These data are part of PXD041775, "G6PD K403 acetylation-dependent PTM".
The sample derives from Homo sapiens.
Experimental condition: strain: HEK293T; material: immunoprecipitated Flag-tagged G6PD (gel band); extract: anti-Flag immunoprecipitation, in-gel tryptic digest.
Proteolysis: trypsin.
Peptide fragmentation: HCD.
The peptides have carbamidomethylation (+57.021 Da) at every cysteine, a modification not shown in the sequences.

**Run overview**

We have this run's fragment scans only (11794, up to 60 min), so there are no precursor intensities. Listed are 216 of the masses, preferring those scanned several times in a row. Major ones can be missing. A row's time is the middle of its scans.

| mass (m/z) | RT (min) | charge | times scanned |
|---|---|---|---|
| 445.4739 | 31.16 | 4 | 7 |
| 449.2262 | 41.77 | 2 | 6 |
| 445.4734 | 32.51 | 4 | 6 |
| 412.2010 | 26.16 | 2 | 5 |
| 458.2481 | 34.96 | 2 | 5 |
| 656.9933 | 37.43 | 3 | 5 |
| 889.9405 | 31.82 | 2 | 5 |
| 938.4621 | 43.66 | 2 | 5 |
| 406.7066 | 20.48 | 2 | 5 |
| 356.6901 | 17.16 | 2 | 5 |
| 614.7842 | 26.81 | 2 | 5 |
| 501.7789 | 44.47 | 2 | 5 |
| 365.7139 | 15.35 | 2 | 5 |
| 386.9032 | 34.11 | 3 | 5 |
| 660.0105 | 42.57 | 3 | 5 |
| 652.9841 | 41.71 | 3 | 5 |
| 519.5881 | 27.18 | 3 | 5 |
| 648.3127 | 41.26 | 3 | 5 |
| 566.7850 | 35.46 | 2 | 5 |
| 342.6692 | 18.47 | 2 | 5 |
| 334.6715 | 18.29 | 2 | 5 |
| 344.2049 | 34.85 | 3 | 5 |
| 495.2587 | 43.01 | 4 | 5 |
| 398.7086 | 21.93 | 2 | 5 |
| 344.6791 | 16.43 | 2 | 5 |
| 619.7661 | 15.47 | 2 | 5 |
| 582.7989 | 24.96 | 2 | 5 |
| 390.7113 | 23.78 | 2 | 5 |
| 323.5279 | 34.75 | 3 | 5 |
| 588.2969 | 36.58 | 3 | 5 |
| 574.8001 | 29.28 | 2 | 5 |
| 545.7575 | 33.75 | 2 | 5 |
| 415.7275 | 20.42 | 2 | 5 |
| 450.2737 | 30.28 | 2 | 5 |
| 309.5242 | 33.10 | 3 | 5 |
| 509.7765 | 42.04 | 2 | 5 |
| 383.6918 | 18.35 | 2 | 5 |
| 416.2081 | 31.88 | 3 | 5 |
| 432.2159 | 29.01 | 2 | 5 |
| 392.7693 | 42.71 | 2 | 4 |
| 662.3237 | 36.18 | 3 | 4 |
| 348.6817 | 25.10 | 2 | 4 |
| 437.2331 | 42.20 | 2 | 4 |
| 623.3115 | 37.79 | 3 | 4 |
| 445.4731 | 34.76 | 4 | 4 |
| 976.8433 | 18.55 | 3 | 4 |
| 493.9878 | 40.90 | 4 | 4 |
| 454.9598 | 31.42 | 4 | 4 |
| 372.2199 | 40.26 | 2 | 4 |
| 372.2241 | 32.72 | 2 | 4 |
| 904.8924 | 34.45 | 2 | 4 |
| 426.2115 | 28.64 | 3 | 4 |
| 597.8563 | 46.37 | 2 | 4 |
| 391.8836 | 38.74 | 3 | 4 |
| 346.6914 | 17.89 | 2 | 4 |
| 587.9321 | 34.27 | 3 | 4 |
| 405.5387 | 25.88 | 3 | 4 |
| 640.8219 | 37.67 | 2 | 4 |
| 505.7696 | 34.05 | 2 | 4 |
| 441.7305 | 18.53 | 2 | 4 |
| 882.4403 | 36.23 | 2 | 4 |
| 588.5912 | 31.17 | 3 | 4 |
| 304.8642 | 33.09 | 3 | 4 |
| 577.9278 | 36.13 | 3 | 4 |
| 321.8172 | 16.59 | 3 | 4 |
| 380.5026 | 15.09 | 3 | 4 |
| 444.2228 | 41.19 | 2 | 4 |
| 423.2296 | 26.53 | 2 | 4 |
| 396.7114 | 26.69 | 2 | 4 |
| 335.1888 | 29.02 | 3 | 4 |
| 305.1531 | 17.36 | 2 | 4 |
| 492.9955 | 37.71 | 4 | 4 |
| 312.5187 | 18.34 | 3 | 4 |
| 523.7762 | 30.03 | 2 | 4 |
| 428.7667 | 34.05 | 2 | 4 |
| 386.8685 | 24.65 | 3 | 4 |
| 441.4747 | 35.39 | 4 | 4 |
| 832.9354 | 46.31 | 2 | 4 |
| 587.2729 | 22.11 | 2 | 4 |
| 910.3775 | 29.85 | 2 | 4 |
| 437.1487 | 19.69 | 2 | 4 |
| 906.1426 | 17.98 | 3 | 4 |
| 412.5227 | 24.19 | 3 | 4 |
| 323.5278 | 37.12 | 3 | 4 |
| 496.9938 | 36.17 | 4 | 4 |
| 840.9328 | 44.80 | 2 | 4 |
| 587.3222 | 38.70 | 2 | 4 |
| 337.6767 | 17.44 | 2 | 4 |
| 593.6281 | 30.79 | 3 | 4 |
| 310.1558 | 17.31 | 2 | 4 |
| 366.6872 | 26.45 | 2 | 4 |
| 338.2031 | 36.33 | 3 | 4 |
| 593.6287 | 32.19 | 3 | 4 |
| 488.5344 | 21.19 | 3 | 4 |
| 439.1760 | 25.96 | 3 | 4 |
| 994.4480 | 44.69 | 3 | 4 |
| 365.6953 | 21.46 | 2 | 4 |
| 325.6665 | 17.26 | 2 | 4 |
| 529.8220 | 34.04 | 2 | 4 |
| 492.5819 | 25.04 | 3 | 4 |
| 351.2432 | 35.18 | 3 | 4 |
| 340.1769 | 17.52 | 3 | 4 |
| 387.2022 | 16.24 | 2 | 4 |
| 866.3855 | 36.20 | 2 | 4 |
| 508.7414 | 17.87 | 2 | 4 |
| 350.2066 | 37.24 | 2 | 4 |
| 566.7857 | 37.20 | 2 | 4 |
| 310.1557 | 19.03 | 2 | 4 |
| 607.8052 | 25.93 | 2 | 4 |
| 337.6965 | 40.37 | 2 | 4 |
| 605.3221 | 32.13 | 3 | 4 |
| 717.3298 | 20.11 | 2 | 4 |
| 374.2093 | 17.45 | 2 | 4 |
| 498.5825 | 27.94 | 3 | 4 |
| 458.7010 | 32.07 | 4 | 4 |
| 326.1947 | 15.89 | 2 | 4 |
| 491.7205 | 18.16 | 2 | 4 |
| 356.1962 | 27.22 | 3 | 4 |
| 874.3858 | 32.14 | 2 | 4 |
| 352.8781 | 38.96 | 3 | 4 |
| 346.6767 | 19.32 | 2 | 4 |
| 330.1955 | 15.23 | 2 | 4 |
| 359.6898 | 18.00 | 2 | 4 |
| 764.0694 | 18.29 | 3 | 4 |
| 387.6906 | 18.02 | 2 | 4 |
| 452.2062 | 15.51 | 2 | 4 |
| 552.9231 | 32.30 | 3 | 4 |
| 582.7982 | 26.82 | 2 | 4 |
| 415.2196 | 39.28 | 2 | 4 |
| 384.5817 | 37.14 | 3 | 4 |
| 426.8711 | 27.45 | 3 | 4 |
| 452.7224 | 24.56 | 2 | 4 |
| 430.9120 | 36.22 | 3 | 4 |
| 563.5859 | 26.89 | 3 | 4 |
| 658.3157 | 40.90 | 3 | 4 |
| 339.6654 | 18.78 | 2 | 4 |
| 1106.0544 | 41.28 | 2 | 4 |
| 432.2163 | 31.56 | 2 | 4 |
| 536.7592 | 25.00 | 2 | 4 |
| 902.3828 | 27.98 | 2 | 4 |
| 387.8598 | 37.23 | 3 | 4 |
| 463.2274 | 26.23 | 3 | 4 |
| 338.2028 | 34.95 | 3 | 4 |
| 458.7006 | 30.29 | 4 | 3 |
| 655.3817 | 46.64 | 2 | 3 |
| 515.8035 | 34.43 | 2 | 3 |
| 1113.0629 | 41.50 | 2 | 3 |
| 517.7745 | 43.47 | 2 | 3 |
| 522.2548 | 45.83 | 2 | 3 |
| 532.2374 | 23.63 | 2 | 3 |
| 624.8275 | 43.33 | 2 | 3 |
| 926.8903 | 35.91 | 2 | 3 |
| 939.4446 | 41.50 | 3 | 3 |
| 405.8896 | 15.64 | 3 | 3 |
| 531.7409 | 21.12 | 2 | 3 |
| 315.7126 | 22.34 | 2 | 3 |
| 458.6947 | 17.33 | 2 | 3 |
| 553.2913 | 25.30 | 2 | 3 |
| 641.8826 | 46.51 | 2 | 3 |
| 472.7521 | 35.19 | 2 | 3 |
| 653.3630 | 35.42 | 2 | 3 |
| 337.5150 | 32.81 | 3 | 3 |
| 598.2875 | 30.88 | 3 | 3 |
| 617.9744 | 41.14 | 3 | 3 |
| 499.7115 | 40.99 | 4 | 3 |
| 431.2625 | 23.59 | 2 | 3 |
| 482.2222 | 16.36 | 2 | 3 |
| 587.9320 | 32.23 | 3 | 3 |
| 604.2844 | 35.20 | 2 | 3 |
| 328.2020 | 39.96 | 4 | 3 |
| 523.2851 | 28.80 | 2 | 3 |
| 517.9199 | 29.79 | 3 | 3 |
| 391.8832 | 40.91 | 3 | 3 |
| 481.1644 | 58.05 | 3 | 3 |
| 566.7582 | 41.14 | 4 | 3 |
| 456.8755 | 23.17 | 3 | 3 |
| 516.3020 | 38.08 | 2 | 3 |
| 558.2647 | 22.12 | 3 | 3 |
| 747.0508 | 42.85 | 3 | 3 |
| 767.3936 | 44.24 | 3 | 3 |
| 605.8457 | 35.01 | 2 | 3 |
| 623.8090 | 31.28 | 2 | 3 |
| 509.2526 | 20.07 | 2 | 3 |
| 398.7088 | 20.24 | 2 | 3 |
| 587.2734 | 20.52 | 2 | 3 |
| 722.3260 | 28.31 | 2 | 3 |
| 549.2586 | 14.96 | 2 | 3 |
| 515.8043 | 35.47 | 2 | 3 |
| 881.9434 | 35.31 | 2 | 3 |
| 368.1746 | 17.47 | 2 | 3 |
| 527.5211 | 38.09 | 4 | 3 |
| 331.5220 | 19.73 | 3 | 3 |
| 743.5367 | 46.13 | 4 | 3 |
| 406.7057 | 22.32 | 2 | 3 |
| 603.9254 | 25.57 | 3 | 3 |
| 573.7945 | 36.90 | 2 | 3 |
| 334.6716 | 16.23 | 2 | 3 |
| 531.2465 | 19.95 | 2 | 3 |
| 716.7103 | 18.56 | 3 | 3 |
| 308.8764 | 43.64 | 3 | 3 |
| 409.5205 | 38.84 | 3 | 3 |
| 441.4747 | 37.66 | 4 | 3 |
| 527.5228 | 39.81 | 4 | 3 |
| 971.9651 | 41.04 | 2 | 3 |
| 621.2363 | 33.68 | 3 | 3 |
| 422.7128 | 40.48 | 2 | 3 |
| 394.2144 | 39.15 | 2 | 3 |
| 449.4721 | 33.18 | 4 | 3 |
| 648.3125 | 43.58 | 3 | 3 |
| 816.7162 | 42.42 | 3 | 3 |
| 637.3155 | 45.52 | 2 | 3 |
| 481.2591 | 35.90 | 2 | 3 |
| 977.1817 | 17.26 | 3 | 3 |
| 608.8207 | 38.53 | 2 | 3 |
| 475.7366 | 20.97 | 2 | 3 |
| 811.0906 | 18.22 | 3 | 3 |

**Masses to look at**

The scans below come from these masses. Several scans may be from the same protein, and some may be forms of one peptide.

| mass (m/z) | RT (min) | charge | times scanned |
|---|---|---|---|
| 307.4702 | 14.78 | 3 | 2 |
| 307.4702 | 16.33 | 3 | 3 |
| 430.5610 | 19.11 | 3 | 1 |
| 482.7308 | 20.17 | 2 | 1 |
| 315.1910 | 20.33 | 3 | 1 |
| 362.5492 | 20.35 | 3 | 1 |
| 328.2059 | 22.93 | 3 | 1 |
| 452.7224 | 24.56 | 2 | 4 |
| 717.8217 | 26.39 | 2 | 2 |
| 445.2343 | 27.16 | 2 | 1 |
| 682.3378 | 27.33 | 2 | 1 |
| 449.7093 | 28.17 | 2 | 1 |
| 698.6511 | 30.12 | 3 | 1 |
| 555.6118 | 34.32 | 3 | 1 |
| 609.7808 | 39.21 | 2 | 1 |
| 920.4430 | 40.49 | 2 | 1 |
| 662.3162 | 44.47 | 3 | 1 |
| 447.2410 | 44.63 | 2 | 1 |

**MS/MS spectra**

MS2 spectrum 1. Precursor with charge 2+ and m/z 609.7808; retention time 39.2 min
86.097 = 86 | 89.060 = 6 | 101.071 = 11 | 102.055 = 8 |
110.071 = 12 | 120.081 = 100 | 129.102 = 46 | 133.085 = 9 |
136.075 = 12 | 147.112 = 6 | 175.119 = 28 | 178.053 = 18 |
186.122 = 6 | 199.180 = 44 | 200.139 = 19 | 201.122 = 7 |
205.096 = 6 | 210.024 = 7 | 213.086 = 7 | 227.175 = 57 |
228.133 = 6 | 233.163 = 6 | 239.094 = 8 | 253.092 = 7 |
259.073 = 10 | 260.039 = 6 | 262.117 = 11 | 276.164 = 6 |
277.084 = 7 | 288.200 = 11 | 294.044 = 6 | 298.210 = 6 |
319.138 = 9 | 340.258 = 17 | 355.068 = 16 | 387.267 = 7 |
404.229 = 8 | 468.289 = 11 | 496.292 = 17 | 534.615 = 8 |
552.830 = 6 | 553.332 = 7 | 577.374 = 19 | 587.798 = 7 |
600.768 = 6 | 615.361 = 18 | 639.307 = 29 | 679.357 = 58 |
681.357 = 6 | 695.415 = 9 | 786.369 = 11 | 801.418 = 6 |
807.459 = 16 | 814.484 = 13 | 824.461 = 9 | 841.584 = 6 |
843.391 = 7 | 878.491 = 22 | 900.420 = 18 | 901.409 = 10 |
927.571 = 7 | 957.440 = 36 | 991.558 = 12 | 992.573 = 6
Marked peaks: 120.08 = imm F; 129.10 = y1-H2O; 957.44 = y11; 639.31 = y7; 900.42 = y10; 262.12 = b3; 786.37 = y8; 319.14 = b4; 843.39 = y9; 186.12 = y2-H2O; 600.77 = parent-H2O++; 147.11 = y1
First choice: GGFGGGFGGSFSGK
Confidence: strong, 90%
Protein: Keratin, type II cytoskeletal 4 (KRT4, P19013) (or a close relative), a common contaminant

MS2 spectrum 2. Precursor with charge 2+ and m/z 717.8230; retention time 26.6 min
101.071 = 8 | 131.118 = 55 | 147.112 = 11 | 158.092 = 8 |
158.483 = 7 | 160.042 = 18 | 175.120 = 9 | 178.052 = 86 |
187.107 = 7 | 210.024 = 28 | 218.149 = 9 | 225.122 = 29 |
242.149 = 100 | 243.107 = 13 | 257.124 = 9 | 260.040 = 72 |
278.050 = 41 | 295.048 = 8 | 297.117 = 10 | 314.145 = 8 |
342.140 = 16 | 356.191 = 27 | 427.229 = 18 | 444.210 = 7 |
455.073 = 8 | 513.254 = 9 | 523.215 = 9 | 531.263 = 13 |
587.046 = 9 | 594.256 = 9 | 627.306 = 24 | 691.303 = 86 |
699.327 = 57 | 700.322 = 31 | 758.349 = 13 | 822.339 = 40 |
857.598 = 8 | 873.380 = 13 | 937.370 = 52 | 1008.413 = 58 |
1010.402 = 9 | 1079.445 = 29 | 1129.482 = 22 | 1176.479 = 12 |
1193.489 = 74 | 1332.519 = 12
Marked peaks: 242.15 = b2; 691.30 = y6; 1193.49 = y11; 1008.41 = y9; 937.37 = y8; 822.34 = y7; 225.12 = b2-NH3; 1079.45 = y10; 356.19 = b3; 627.31 = y6-CH4SO; 1129.48 = y11-CH4SO; 427.23 = b4; 243.11 = internal QN; 758.35 = y7-CH4SO; 1176.48 = y11-NH3; 147.11 = y1; 257.12 = internal NAA; 523.22 = y4; 594.26 = y5; 101.07 = imm Q; 314.15 = internal QNA
First choice: LQNAADMPANM[Oxidation]DK
Confidence: very strong, 99%
Protein: Cytosolic purine 5'-nucleotidase (NT5C2, P49902)

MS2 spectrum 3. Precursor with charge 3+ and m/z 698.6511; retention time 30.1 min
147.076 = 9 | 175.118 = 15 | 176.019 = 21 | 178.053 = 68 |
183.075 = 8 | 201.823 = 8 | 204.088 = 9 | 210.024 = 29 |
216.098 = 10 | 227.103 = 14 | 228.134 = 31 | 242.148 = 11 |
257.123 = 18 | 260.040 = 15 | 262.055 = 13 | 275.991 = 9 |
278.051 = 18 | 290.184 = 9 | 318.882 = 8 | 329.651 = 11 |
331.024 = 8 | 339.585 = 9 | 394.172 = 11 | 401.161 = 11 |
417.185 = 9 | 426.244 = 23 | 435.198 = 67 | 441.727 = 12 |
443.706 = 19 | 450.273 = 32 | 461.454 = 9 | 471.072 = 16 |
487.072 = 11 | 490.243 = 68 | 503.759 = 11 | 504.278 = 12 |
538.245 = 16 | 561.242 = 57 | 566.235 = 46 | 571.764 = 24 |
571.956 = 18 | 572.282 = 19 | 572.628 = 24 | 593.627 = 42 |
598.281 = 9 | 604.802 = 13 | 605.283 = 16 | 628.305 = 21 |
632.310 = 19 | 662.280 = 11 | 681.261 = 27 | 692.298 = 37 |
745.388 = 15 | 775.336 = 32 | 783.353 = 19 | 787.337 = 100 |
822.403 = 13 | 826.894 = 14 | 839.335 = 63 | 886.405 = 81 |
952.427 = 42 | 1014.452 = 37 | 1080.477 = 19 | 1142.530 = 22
Marked peaks: 787.34 = b7; 886.41 = b8; 435.20 = b8-NH3++; 839.34 = y7; 561.24 = b5; 952.43 = y8; 571.76 = b10++; 1142.53 = b10; 628.31 = b11++; 1080.48 = y9; 443.71 = b8++; 175.12 = y1; 822.40 = b8-CH4SO; 329.65 = b6++; 394.17 = b7++
First choice: RAM[Oxidation]ADPEVQQIMSDPAM[Dioxidation]R
Confidence: very weak, 20%
Runners-up: RAM[Oxidation]ADPEVQQIM[Dioxidation]SDPAMR - very weak, 15%; anything else - moderate, 65%
Localization is not certain.
Protein: Stress-induced-phosphoprotein 1 (STIP1, P31948), if the peptide is right

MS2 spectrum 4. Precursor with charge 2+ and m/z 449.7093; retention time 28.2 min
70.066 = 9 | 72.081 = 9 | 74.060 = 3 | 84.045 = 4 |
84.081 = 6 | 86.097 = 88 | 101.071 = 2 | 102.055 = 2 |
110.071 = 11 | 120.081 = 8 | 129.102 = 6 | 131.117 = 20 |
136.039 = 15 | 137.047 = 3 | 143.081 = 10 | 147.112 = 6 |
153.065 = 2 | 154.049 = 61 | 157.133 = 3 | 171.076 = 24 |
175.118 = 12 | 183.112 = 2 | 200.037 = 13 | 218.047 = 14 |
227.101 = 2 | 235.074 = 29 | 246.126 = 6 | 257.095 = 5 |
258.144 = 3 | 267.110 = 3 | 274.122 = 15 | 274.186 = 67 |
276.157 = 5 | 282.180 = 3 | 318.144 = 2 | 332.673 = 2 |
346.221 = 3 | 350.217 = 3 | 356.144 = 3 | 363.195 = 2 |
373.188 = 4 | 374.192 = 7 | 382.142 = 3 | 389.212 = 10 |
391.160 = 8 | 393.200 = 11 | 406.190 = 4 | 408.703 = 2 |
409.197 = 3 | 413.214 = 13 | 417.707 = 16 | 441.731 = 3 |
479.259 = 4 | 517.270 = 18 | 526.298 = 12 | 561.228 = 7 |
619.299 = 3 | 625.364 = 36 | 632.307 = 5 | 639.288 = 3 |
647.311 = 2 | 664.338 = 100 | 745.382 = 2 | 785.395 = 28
Marked peaks: 664.34 = y5; 274.19 = y2; 235.07 = b2; 171.08 = b2-CH4SO; 517.27 = y4; 417.71 = parent-CH4SO++; 175.12 = y1; 389.21 = y3; 72.08 = imm V; 391.16 = internal FQD; 120.08 = imm F; 561.23 = b5-CH4SO; 374.19 = y6-CH4SO++; 84.05 = imm Q-NH3; 406.19 = y6++; 382.14 = b3; 647.31 = y5-NH3; 101.07 = imm Q; 332.67 = y5++; 318.14 = b3-CH4SO
First choice: SM[Oxidation]FQDVR
Confidence: very strong, 99%
Protein: Cytosolic purine 5'-nucleotidase (NT5C2, P49902)

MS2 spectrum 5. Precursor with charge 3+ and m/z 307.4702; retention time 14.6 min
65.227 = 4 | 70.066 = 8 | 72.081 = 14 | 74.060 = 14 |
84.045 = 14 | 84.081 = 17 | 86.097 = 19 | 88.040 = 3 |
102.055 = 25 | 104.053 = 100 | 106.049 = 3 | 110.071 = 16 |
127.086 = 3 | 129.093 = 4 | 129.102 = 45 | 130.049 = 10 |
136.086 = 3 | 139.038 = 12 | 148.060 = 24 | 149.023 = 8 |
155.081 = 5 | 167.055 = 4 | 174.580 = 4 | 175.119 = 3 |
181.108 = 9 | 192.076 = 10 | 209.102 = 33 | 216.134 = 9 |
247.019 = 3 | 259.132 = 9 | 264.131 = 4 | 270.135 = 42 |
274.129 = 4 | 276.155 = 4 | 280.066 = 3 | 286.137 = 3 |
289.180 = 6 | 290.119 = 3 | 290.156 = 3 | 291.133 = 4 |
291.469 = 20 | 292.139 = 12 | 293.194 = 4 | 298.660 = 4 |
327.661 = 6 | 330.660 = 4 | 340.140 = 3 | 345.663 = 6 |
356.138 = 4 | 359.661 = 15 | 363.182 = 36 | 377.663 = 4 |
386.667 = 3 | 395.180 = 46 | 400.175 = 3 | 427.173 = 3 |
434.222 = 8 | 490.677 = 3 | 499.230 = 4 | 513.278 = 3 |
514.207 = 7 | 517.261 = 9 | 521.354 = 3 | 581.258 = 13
Marked peaks: 104.05 = imm M; 395.18 = y7++; 363.18 = y3; 209.10 = y4-NH3++; 102.06 = imm E; 148.06 = y1; 84.08 = imm K-NH3; 110.07 = imm H; 359.66 = y6++; 84.05 = imm E-H2O; 581.26 = y5; 130.05 = y1-H2O; 216.13 = internal SK; 259.13 = y5-CH4SO++; 517.26 = y5-CH4SO; 434.22 = y4; 327.66 = y6-CH4SO++; 276.16 = y2; 356.14 = internal AHM[Oxidation]; 291.13 = y5++; 386.67 = y7-NH3++; 340.14 = b3; 427.17 = internal AHM[Oxidation]A; 286.14 = parent-CH4SO+++
First choice: MAHM[Oxidation]ASKE
Confidence: very strong, 99%
Protein: Glyceraldehyde-3-phosphate dehydrogenase (GAPDH, P04406)

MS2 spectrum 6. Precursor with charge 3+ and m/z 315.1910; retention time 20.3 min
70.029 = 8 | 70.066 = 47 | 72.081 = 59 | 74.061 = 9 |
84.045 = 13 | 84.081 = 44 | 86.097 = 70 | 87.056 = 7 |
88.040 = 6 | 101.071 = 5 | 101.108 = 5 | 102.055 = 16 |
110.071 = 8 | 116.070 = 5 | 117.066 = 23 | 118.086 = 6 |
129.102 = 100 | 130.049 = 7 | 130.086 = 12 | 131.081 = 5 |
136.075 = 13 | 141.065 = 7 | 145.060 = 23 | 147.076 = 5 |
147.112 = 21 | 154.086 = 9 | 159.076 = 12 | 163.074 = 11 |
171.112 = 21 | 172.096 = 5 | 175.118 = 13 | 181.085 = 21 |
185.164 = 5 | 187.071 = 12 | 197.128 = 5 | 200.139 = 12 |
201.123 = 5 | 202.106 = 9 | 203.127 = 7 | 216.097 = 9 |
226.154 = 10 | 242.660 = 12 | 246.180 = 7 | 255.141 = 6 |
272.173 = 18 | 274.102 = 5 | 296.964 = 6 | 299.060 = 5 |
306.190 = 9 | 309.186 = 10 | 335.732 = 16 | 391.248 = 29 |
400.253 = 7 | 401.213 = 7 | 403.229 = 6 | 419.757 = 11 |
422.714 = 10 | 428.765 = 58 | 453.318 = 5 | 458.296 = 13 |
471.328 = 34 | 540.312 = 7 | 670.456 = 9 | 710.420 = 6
Marked peaks: 129.10 = y1-H2O; 72.08 = imm V; 428.77 = y8++; 70.07 = imm P; 84.08 = imm K-NH3; 471.33 = y4; 391.25 = y7-H2O++; 145.06 = b2; 117.07 = a2; 147.11 = y1; 102.06 = imm E; 335.73 = y6++; 84.05 = imm E-H2O; 130.09 = y1-NH3; 419.76 = y8-H2O++; 309.19 = parent-H2O+++; 74.06 = y1++; 670.46 = y6; 400.25 = y7++; 246.18 = y2; 453.32 = y4-H2O; 274.10 = b3; 101.11 = imm K
First choice: SGEAKPKVK
Confidence: very strong, 99%
Protein: Histone H1.2 (H1-2, P16403)

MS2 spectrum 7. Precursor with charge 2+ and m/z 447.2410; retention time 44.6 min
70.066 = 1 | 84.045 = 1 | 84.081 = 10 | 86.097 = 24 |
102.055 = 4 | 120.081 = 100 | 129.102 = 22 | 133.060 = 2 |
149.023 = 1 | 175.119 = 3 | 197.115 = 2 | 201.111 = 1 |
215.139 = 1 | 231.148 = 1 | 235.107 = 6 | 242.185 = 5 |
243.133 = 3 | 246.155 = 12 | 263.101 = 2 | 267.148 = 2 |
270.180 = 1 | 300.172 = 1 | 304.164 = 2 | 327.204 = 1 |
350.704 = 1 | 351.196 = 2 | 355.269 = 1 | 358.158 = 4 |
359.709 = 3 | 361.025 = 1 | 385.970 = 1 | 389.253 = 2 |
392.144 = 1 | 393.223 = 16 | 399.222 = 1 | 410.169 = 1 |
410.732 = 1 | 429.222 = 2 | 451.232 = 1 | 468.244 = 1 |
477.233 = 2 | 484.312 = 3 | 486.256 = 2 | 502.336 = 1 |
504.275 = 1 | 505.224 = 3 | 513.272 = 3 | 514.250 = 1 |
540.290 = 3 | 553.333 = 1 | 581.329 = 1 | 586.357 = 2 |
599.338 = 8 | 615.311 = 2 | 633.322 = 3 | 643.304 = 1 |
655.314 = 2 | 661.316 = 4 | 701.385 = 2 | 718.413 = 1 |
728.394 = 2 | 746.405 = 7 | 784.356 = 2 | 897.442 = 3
Marked peaks: 120.08 = imm F; 86.10 = imm L/I; 129.10 = y1-H2O; 84.08 = imm K-NH3; 746.41 = y6-H2O; 102.06 = a1; 358.16 = b3; 633.32 = b5; 505.22 = b4; 477.23 = a4; 389.25 = y3; 615.31 = b5-H2O; 84.05 = imm E-H2O
First choice: EDLFKNK
Confidence: weak, 55%
Runners-up: anything else - weak, 45%
Protein: Nucleotide-binding oligomerization domain-containing protein 1 (NOD1, Q9Y239), if the peptide is right

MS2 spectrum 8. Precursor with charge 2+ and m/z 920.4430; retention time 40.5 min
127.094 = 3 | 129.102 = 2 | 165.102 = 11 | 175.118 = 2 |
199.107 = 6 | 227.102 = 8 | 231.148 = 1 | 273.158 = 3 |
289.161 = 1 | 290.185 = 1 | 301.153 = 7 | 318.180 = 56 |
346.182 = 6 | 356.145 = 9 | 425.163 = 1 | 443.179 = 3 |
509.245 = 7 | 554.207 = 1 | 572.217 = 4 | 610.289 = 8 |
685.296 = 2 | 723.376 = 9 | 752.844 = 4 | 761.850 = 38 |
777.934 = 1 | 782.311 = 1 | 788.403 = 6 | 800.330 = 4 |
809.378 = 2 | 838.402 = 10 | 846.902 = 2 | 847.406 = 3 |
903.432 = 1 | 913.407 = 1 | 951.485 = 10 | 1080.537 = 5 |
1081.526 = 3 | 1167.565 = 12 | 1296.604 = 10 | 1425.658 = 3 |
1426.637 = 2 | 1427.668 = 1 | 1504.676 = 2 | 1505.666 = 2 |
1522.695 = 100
Marked peaks: none
First choice: no peptide assigned

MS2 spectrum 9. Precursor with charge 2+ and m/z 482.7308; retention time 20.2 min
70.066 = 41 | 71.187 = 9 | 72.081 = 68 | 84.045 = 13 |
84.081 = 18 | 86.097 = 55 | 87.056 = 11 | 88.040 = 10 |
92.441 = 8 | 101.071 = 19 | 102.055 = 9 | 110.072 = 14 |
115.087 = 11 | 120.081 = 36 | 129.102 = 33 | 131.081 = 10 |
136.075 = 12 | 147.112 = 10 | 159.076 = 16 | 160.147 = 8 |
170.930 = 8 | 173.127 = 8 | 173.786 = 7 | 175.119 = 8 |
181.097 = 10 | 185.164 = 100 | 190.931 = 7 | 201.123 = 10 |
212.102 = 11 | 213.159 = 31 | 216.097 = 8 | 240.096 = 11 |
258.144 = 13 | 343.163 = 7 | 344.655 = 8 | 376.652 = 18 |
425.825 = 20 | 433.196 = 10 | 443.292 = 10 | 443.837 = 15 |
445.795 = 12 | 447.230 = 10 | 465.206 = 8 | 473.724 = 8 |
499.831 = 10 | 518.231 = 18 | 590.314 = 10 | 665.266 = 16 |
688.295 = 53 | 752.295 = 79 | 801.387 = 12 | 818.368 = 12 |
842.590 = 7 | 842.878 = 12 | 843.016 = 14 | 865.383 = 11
Marked peaks: 185.16 = a2; 752.30 = y6; 72.08 = imm V; 86.10 = imm L/I; 213.16 = b2; 376.65 = y6++; 518.23 = y4; 665.27 = y5; 801.39 = y7-CH4SO; 865.38 = y7; 87.06 = imm N; 88.04 = imm D; 201.12 = internal LS; 447.23 = b4; 433.20 = y7++; 173.13 = internal LS-CO; 175.12 = y1; 344.66 = y6-CH4SO++; 473.72 = parent-H2O++
First choice: VLSM[Oxidation]DNNR
Confidence: very strong, 98%
Protein: Keratin, type II cytoskeletal 5 (KRT5, P13647) (or a close relative), a common contaminant

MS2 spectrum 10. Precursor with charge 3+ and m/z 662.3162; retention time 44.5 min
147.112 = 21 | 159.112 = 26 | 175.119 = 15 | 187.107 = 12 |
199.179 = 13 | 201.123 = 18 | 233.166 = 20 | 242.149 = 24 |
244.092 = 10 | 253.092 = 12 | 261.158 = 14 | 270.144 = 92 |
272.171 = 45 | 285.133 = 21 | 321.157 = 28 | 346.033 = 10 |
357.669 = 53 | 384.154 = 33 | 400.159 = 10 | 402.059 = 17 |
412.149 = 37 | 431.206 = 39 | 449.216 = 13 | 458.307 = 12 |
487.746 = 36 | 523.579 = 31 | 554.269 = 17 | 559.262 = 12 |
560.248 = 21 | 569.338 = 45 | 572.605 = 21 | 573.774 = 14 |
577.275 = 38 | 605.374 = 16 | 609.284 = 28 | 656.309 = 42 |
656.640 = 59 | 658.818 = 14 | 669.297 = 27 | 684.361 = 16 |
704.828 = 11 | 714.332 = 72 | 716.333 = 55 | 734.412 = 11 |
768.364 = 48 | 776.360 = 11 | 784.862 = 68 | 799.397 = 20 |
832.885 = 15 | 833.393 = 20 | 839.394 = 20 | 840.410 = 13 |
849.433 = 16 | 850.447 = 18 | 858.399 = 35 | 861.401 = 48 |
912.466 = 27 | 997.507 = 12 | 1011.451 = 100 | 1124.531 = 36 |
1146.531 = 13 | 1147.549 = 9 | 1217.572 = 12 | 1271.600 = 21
Marked peaks: none
First choice: unknown

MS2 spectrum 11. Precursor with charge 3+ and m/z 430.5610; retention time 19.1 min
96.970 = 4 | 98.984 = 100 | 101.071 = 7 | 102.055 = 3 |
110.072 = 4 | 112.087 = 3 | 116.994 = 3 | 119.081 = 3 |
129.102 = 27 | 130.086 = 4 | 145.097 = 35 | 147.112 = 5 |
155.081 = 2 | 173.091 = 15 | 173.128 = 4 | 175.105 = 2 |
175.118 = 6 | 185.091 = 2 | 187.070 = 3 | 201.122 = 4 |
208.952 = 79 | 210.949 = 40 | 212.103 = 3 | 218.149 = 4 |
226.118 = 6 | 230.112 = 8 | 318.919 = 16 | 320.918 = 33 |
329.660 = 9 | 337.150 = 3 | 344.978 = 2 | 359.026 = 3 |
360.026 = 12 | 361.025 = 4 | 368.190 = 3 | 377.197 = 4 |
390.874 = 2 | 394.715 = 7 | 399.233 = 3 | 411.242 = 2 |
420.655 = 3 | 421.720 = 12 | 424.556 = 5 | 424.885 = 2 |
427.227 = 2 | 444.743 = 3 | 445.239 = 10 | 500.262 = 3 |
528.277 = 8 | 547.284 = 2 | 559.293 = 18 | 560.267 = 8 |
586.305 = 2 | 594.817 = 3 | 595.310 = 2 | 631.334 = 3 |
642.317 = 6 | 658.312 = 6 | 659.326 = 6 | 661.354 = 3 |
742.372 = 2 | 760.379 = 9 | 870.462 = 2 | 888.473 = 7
Marked peaks: 145.10 = a2; 129.10 = y1-H2O; 559.29 = y11++; 173.09 = b2; 445.24 = y5; 760.38 = y8; 560.27 = y6; 101.07 = imm Q; 888.47 = y9; 659.33 = y7; 424.56 = parent-H2O+++; 147.11 = y1; 130.09 = y1-NH3; 594.82 = y12++; 444.74 = y9++; 500.26 = b10++; 631.33 = b6; 586.31 = y12-NH3++; 424.89 = parent-NH3+++; 155.08 = b2-H2O; 742.37 = y8-H2O; 870.46 = y9-H2O; 427.23 = y5-H2O
First choice: TATQKTVDGPSGK
Confidence: very strong, 99%
Protein: Glyceraldehyde-3-phosphate dehydrogenase (GAPDH, P04406)

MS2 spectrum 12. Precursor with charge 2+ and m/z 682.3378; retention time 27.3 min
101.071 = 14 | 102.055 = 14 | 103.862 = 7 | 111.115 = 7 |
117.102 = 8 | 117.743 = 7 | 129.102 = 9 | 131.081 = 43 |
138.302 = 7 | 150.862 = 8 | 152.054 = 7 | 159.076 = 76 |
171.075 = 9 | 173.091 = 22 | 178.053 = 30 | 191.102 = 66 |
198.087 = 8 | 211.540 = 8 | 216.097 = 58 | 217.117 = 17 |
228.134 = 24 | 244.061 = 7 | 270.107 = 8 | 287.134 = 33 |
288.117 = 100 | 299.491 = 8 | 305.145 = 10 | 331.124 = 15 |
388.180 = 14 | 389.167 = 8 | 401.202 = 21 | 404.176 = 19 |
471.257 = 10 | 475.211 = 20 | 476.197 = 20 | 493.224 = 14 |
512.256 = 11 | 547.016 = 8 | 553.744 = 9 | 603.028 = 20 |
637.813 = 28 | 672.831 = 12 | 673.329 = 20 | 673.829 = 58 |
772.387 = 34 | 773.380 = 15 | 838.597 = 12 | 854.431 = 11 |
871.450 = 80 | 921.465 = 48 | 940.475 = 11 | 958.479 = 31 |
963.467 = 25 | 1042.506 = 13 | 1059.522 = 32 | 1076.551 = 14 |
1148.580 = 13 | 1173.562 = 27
Marked peaks: 288.12 = b3; 871.45 = b8; 159.08 = b2; 191.10 = y2; 216.10 = internal TN; 673.83 = parent-NH3++; 131.08 = a2; 772.39 = b7; 287.13 = y3-H2O; 1059.52 = b10; 958.48 = b9; 637.81 = b12++; 1173.56 = b11; 963.47 = y9; 228.13 = internal LN; 173.09 = y2-H2O; 401.20 = b4; 476.20 = y5-NH3; 475.21 = y5-H2O; 673.33 = parent-H2O++; 404.18 = internal STNT; 102.06 = imm E; 1076.55 = y10; 388.18 = y4-H2O; 493.22 = y5; 1042.51 = b10-NH3; 940.48 = b9-H2O; 854.43 = b8-NH3; 305.15 = y3; 471.26 = internal NKEV; 198.09 = internal TN-H2O; 270.11 = b3-H2O; 389.17 = y4-NH3
First choice: SAELNKEVSTNTA
Confidence: very strong, 99%
Protein: Keratin, type I cytoskeletal 13 (KRT13, P13646) (or a close relative), a common contaminant

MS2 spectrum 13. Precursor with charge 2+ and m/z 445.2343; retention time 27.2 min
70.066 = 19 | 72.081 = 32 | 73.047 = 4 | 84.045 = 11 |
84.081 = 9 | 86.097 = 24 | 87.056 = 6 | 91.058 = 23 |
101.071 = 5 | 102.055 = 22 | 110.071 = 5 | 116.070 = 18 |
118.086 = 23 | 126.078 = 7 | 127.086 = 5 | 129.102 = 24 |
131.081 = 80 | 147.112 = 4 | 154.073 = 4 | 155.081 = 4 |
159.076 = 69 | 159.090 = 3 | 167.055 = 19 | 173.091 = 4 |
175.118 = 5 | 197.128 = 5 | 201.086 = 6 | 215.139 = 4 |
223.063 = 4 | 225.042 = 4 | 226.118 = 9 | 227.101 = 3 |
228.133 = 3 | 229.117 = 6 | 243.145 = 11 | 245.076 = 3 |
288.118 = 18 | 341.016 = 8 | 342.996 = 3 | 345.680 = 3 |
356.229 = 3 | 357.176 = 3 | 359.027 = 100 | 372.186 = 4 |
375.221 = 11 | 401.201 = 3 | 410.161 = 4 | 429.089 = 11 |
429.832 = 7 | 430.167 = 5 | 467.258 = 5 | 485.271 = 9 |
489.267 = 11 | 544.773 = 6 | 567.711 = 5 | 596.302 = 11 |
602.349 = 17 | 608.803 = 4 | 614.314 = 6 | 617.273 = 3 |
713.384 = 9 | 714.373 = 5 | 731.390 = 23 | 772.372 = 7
Compared with scan 12, the neutral mass is about 474.21 Da lighter. Shared peaks include that scan's b2, b3, b4 and b7. Moved by the same mass: that scan's y9 to 489.27 (y4 here), y10 to 602.35 (y5 here).
Marked peaks: 131.08 = a2; 159.08 = b2; 72.08 = imm V; 86.10 = imm L/I; 731.39 = y6; 118.09 = y1; 102.06 = imm E; 288.12 = b3; 602.35 = y5; 375.22 = y3; 243.15 = internal NK; 489.27 = y4; 84.05 = imm E-H2O; 485.27 = internal ELNK; 84.08 = imm K-NH3; 713.38 = y6-H2O; 772.37 = b7; 87.06 = imm N; 201.09 = internal AE; 229.12 = y2-H2O; 714.37 = y6-NH3; 372.19 = internal NKE; 173.09 = internal AE-CO; 401.20 = b4; 357.18 = internal ELN; 356.23 = internal LNK; 228.13 = internal LN
First choice: SAELNKEV
Confidence: very strong, 98%
Protein: Keratin, type I cytoskeletal 13 (KRT13, P13646) (or a close relative), a common contaminant

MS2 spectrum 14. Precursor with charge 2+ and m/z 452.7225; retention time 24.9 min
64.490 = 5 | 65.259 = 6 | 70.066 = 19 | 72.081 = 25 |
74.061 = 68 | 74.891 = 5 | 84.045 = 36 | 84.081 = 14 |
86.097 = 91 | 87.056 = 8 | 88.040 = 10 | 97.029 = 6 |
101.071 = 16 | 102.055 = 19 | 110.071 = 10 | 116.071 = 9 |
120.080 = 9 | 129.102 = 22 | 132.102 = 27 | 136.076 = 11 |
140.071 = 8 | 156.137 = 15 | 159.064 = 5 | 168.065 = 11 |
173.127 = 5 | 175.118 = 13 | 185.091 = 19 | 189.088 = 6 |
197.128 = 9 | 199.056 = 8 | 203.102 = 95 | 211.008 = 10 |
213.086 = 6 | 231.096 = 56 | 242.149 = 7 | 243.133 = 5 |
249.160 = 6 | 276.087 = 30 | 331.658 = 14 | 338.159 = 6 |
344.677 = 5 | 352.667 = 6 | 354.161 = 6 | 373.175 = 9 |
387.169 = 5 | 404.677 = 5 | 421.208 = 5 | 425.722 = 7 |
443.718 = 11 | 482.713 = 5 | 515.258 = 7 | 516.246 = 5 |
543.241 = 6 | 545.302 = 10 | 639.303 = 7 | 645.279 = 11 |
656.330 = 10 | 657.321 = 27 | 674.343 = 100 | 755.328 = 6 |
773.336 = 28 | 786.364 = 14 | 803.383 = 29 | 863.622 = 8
Marked peaks: 674.34 = y5; 203.10 = a2; 86.10 = imm L/I; 74.06 = a1; 231.10 = b2; 84.05 = imm E-H2O; 803.38 = y6; 773.34 = b6; 132.10 = y1; 657.32 = y5-NH3; 102.06 = imm E; 101.07 = imm Q; 786.36 = y6-NH3; 645.28 = b5; 443.72 = parent-H2O++; 656.33 = y5-H2O; 545.30 = y4; 242.15 = y2-H2O; 755.33 = b6-H2O; 213.09 = b2-H2O; 387.17 = b6++; 243.13 = y2-NH3; 516.25 = b4
First choice: TEEREQI
Confidence: very strong, 99%
Protein: Keratin, type II cytoskeletal 5 (KRT5, P13647) (or a close relative), a common contaminant

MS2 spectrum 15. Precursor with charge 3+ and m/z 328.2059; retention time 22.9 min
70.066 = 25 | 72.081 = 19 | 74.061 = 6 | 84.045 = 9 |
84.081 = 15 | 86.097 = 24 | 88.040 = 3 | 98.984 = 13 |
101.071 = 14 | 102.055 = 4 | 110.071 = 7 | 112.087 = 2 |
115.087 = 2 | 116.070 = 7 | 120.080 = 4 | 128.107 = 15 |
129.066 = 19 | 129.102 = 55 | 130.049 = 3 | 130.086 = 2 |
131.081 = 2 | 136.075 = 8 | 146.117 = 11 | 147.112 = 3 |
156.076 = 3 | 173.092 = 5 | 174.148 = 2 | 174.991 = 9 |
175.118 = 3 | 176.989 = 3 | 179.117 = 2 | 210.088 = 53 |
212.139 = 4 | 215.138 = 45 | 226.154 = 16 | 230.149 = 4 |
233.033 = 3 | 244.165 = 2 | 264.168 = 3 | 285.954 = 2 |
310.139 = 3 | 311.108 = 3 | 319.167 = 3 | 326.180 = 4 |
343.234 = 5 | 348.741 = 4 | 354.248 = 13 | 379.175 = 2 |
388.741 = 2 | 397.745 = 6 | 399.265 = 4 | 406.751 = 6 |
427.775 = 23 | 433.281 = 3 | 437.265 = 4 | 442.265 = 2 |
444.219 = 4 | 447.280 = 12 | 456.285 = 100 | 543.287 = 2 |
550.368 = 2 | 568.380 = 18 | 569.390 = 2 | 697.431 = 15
Marked peaks: 456.29 = y9++; 215.14 = y2; 70.07 = imm P; 427.78 = y8++; 72.08 = imm V; 129.07 = b2; 568.38 = y5; 226.15 = internal KP; 84.08 = imm K-NH3; 101.07 = a2; 354.25 = internal KPK; 447.28 = y9-H2O++; 74.06 = imm T; 343.23 = y3; 230.15 = internal TK; 348.74 = y6++; 212.14 = internal TK-H2O; 399.27 = y7++
First choice: AGGTKPKKPV
Confidence: very strong, 99%
Protein: Histone H1.2 (H1-2, P16403)

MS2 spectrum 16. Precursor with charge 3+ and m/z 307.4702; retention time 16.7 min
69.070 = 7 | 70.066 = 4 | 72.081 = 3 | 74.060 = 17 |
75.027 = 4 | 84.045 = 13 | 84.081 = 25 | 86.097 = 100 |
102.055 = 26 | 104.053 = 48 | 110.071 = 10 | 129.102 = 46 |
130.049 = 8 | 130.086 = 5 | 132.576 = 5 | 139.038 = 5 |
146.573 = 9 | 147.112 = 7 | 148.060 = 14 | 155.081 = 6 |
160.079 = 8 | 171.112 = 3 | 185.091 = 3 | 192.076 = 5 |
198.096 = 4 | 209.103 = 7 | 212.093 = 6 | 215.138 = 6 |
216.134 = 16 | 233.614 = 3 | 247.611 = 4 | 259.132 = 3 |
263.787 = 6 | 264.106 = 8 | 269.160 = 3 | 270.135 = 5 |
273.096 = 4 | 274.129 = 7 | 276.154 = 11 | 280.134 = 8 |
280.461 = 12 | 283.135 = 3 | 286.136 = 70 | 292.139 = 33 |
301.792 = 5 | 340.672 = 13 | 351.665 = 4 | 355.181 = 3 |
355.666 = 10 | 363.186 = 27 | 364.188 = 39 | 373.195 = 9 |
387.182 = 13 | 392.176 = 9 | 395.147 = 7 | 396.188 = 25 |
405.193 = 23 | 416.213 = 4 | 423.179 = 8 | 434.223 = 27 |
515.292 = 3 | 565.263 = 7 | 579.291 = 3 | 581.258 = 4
The same precursor as scan 5, but 2 min later. A modification may sit on another residue here, which would move the fragments between the two sites. Recurring here: that scan's y1, y2, y3 and y4.
Marked peaks: 286.14 = parent-CH4SO+++; 104.05 = imm M; 292.14 = b3-CH4SO; 434.22 = y4; 363.19 = y3; 102.06 = imm E; 84.08 = imm K-NH3; 148.06 = y1; 84.05 = imm E-H2O; 276.15 = y2; 110.07 = imm H; 130.05 = y1-H2O; 423.18 = b4-CH4SO; 274.13 = y5-H2O++; 565.26 = y5; 209.10 = y4-NH3++; 155.08 = b2-CH4SO; 301.79 = parent-NH3+++; 351.67 = y6++; 416.21 = y4-H2O; 283.14 = y5++
First choice: M[Oxidation]AHMASKE
Confidence: strong, 95%
Protein: Glyceraldehyde-3-phosphate dehydrogenase (GAPDH, P04406)

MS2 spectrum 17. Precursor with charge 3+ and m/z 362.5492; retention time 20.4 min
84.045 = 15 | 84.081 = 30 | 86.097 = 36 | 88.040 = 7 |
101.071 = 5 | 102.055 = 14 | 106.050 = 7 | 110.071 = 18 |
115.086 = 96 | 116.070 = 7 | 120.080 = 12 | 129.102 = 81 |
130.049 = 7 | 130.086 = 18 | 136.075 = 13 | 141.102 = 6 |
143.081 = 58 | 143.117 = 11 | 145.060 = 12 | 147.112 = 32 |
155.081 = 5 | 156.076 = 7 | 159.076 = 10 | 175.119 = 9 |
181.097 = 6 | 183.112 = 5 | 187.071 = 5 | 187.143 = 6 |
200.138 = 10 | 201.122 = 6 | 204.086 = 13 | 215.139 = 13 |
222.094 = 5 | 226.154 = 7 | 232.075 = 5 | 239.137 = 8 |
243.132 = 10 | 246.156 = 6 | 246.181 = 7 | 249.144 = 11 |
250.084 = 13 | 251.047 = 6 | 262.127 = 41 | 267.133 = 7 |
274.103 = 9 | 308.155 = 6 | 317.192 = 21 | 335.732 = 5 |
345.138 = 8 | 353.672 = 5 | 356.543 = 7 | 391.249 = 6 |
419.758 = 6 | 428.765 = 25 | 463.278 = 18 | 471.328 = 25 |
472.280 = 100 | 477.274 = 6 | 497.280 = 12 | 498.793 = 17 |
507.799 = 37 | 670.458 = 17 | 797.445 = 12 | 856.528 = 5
Compared with scan 6, the neutral mass is about 142.07 Da heavier. Shared peaks include that scan's y1, y2, y4, y6, y6++ and y8++.
Marked peaks: 472.28 = y9++; 115.09 = a2; 129.10 = y1-H2O; 143.08 = b2; 507.80 = y10++; 147.11 = y1; 84.08 = imm K-NH3; 471.33 = y4; 428.77 = y8++; 463.28 = y9-H2O++; 130.09 = y1-NH3; 498.79 = y10-H2O++; 670.46 = y6; 84.05 = imm E-H2O; 102.06 = imm E; 145.06 = internal SG; 159.08 = internal AS; 200.14 = internal AK; 274.10 = internal SGE; 345.14 = internal ASGE; 226.15 = internal KP; 246.18 = y2; 356.54 = parent-H2O+++; 391.25 = y7-H2O++; 419.76 = y8-H2O++; 308.16 = b7++; 335.73 = y6++; 856.53 = y8; 187.07 = internal GE
First choice: AASGEAKPKVK
Confidence: very strong, 99%
Protein: Histone H1.2 (H1-2, P16403)

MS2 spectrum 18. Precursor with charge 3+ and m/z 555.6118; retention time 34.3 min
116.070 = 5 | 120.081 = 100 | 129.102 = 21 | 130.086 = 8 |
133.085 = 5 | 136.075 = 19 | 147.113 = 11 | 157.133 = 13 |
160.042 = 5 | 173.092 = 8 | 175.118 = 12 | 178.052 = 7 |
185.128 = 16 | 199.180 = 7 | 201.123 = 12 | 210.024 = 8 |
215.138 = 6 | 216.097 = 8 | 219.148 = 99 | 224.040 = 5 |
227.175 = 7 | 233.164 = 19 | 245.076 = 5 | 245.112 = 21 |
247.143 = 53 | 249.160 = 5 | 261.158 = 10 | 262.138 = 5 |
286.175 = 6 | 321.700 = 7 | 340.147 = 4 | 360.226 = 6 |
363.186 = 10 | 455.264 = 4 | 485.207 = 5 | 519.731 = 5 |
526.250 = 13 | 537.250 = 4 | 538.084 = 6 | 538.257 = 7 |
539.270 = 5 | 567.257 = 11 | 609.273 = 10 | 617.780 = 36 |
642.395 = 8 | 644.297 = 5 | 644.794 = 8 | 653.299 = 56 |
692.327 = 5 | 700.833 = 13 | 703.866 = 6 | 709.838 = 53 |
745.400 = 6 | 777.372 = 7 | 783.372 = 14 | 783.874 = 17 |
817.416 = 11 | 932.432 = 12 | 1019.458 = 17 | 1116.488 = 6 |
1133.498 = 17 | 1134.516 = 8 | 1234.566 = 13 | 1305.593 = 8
Marked peaks: 120.08 = imm F; 219.15 = a2; 653.30 = y11++; 709.84 = y12++; 247.14 = b2; 617.78 = y10++; 245.11 = y2-NH3; 129.10 = y1-H2O; 233.16 = internal FL-CO; 136.08 = imm Y; 783.87 = y13++ isotope; 1133.50 = y9; 1019.46 = y8; 185.13 = internal LA; 783.37 = y13++; 526.25 = y4; 700.83 = y12-H2O++; 1234.57 = y10; 157.13 = internal LA-CO; 932.43 = y7; 147.11 = y1; 567.26 = y9++; 817.42 = y6; 363.19 = y3; 261.16 = internal FL; 609.27 = y10-NH3++; 644.79 = y11-NH3++; 130.09 = y1-NH3; 216.10 = internal TN; 173.09 = y3-H2O++; 1305.59 = y11; 360.23 = b3; 1116.49 = y9-NH3; 286.18 = internal LAT; 262.14 = y2; 644.30 = y11-H2O++
First choice: VFLATNSDYKYTDK
Confidence: very strong, 99%
Protein: Cytosolic purine 5'-nucleotidase (NT5C2, P49902)

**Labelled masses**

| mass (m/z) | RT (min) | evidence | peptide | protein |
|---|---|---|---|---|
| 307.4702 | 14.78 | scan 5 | MAHM[Oxidation]ASKE | GAPDH |
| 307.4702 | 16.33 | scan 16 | M[Oxidation]AHMASKE | GAPDH |
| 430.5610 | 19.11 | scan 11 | TATQKTVDGPSGK | GAPDH |
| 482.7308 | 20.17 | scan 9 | VLSM[Oxidation]DNNR | KRT5 (or a close relative), a contaminant |
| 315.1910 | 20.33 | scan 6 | SGEAKPKVK | H1-2 |
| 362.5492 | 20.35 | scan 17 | AASGEAKPKVK | H1-2 |
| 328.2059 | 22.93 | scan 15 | AGGTKPKKPV | H1-2 |
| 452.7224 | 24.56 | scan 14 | TEEREQI | KRT5 (or a close relative), a contaminant |
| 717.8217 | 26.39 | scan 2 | LQNAADMPANM[Oxidation]DK | NT5C2 |
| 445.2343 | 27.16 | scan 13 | SAELNKEV | KRT13 (or a close relative), a contaminant |
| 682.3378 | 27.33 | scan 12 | SAELNKEVSTNTA | KRT13 (or a close relative), a contaminant |
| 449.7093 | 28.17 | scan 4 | SM[Oxidation]FQDVR | NT5C2 |
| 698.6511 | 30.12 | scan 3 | RAM[Oxidation]ADPEVQQIMSDPAM[Dioxidation]R (only a guess) | STIP1, if the peptide is right |
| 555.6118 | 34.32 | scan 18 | VFLATNSDYKYTDK | NT5C2 |
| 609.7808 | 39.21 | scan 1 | GGFGGGFGGSFSGK | KRT4 (or a close relative), a contaminant |
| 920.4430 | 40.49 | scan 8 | unassigned | - |
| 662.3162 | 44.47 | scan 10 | unassigned | - |
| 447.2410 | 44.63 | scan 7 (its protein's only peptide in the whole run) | EDLFKNK (uncertain) | NOD1, if the peptide is right (rests on one peptide) |

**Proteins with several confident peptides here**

- Scans 2, 4 and 18: 3 peptides of Cytosolic purine 5'-nucleotidase (NT5C2, P49902). These scans cover residues 9-21, 196-202 and 245-258 of its 561 residues.
- Scans 5, 11 and 16: 2 peptides of Glyceraldehyde-3-phosphate dehydrogenase (GAPDH, P04406). These scans cover residues 182-194 and 328-335 of its 335 residues.
- Scans 6, 15 and 17: 3 peptides of Histone H1.2 (H1-2, P16403). These scans cover residues 111-121 and 123-132 of its 213 residues.
- Scans 9 and 14: 2 peptides of Keratin, type II cytoskeletal 5 (KRT5, P13647), a common contaminant. These scans cover residues 166-172 and 324-331 of its 590 residues. Each could also come from a close relative.
- Scans 12 and 13: 2 peptides of Keratin, type I cytoskeletal 13 (KRT13, P13646), a common contaminant. These scans cover residues 300-312 of its 458 residues.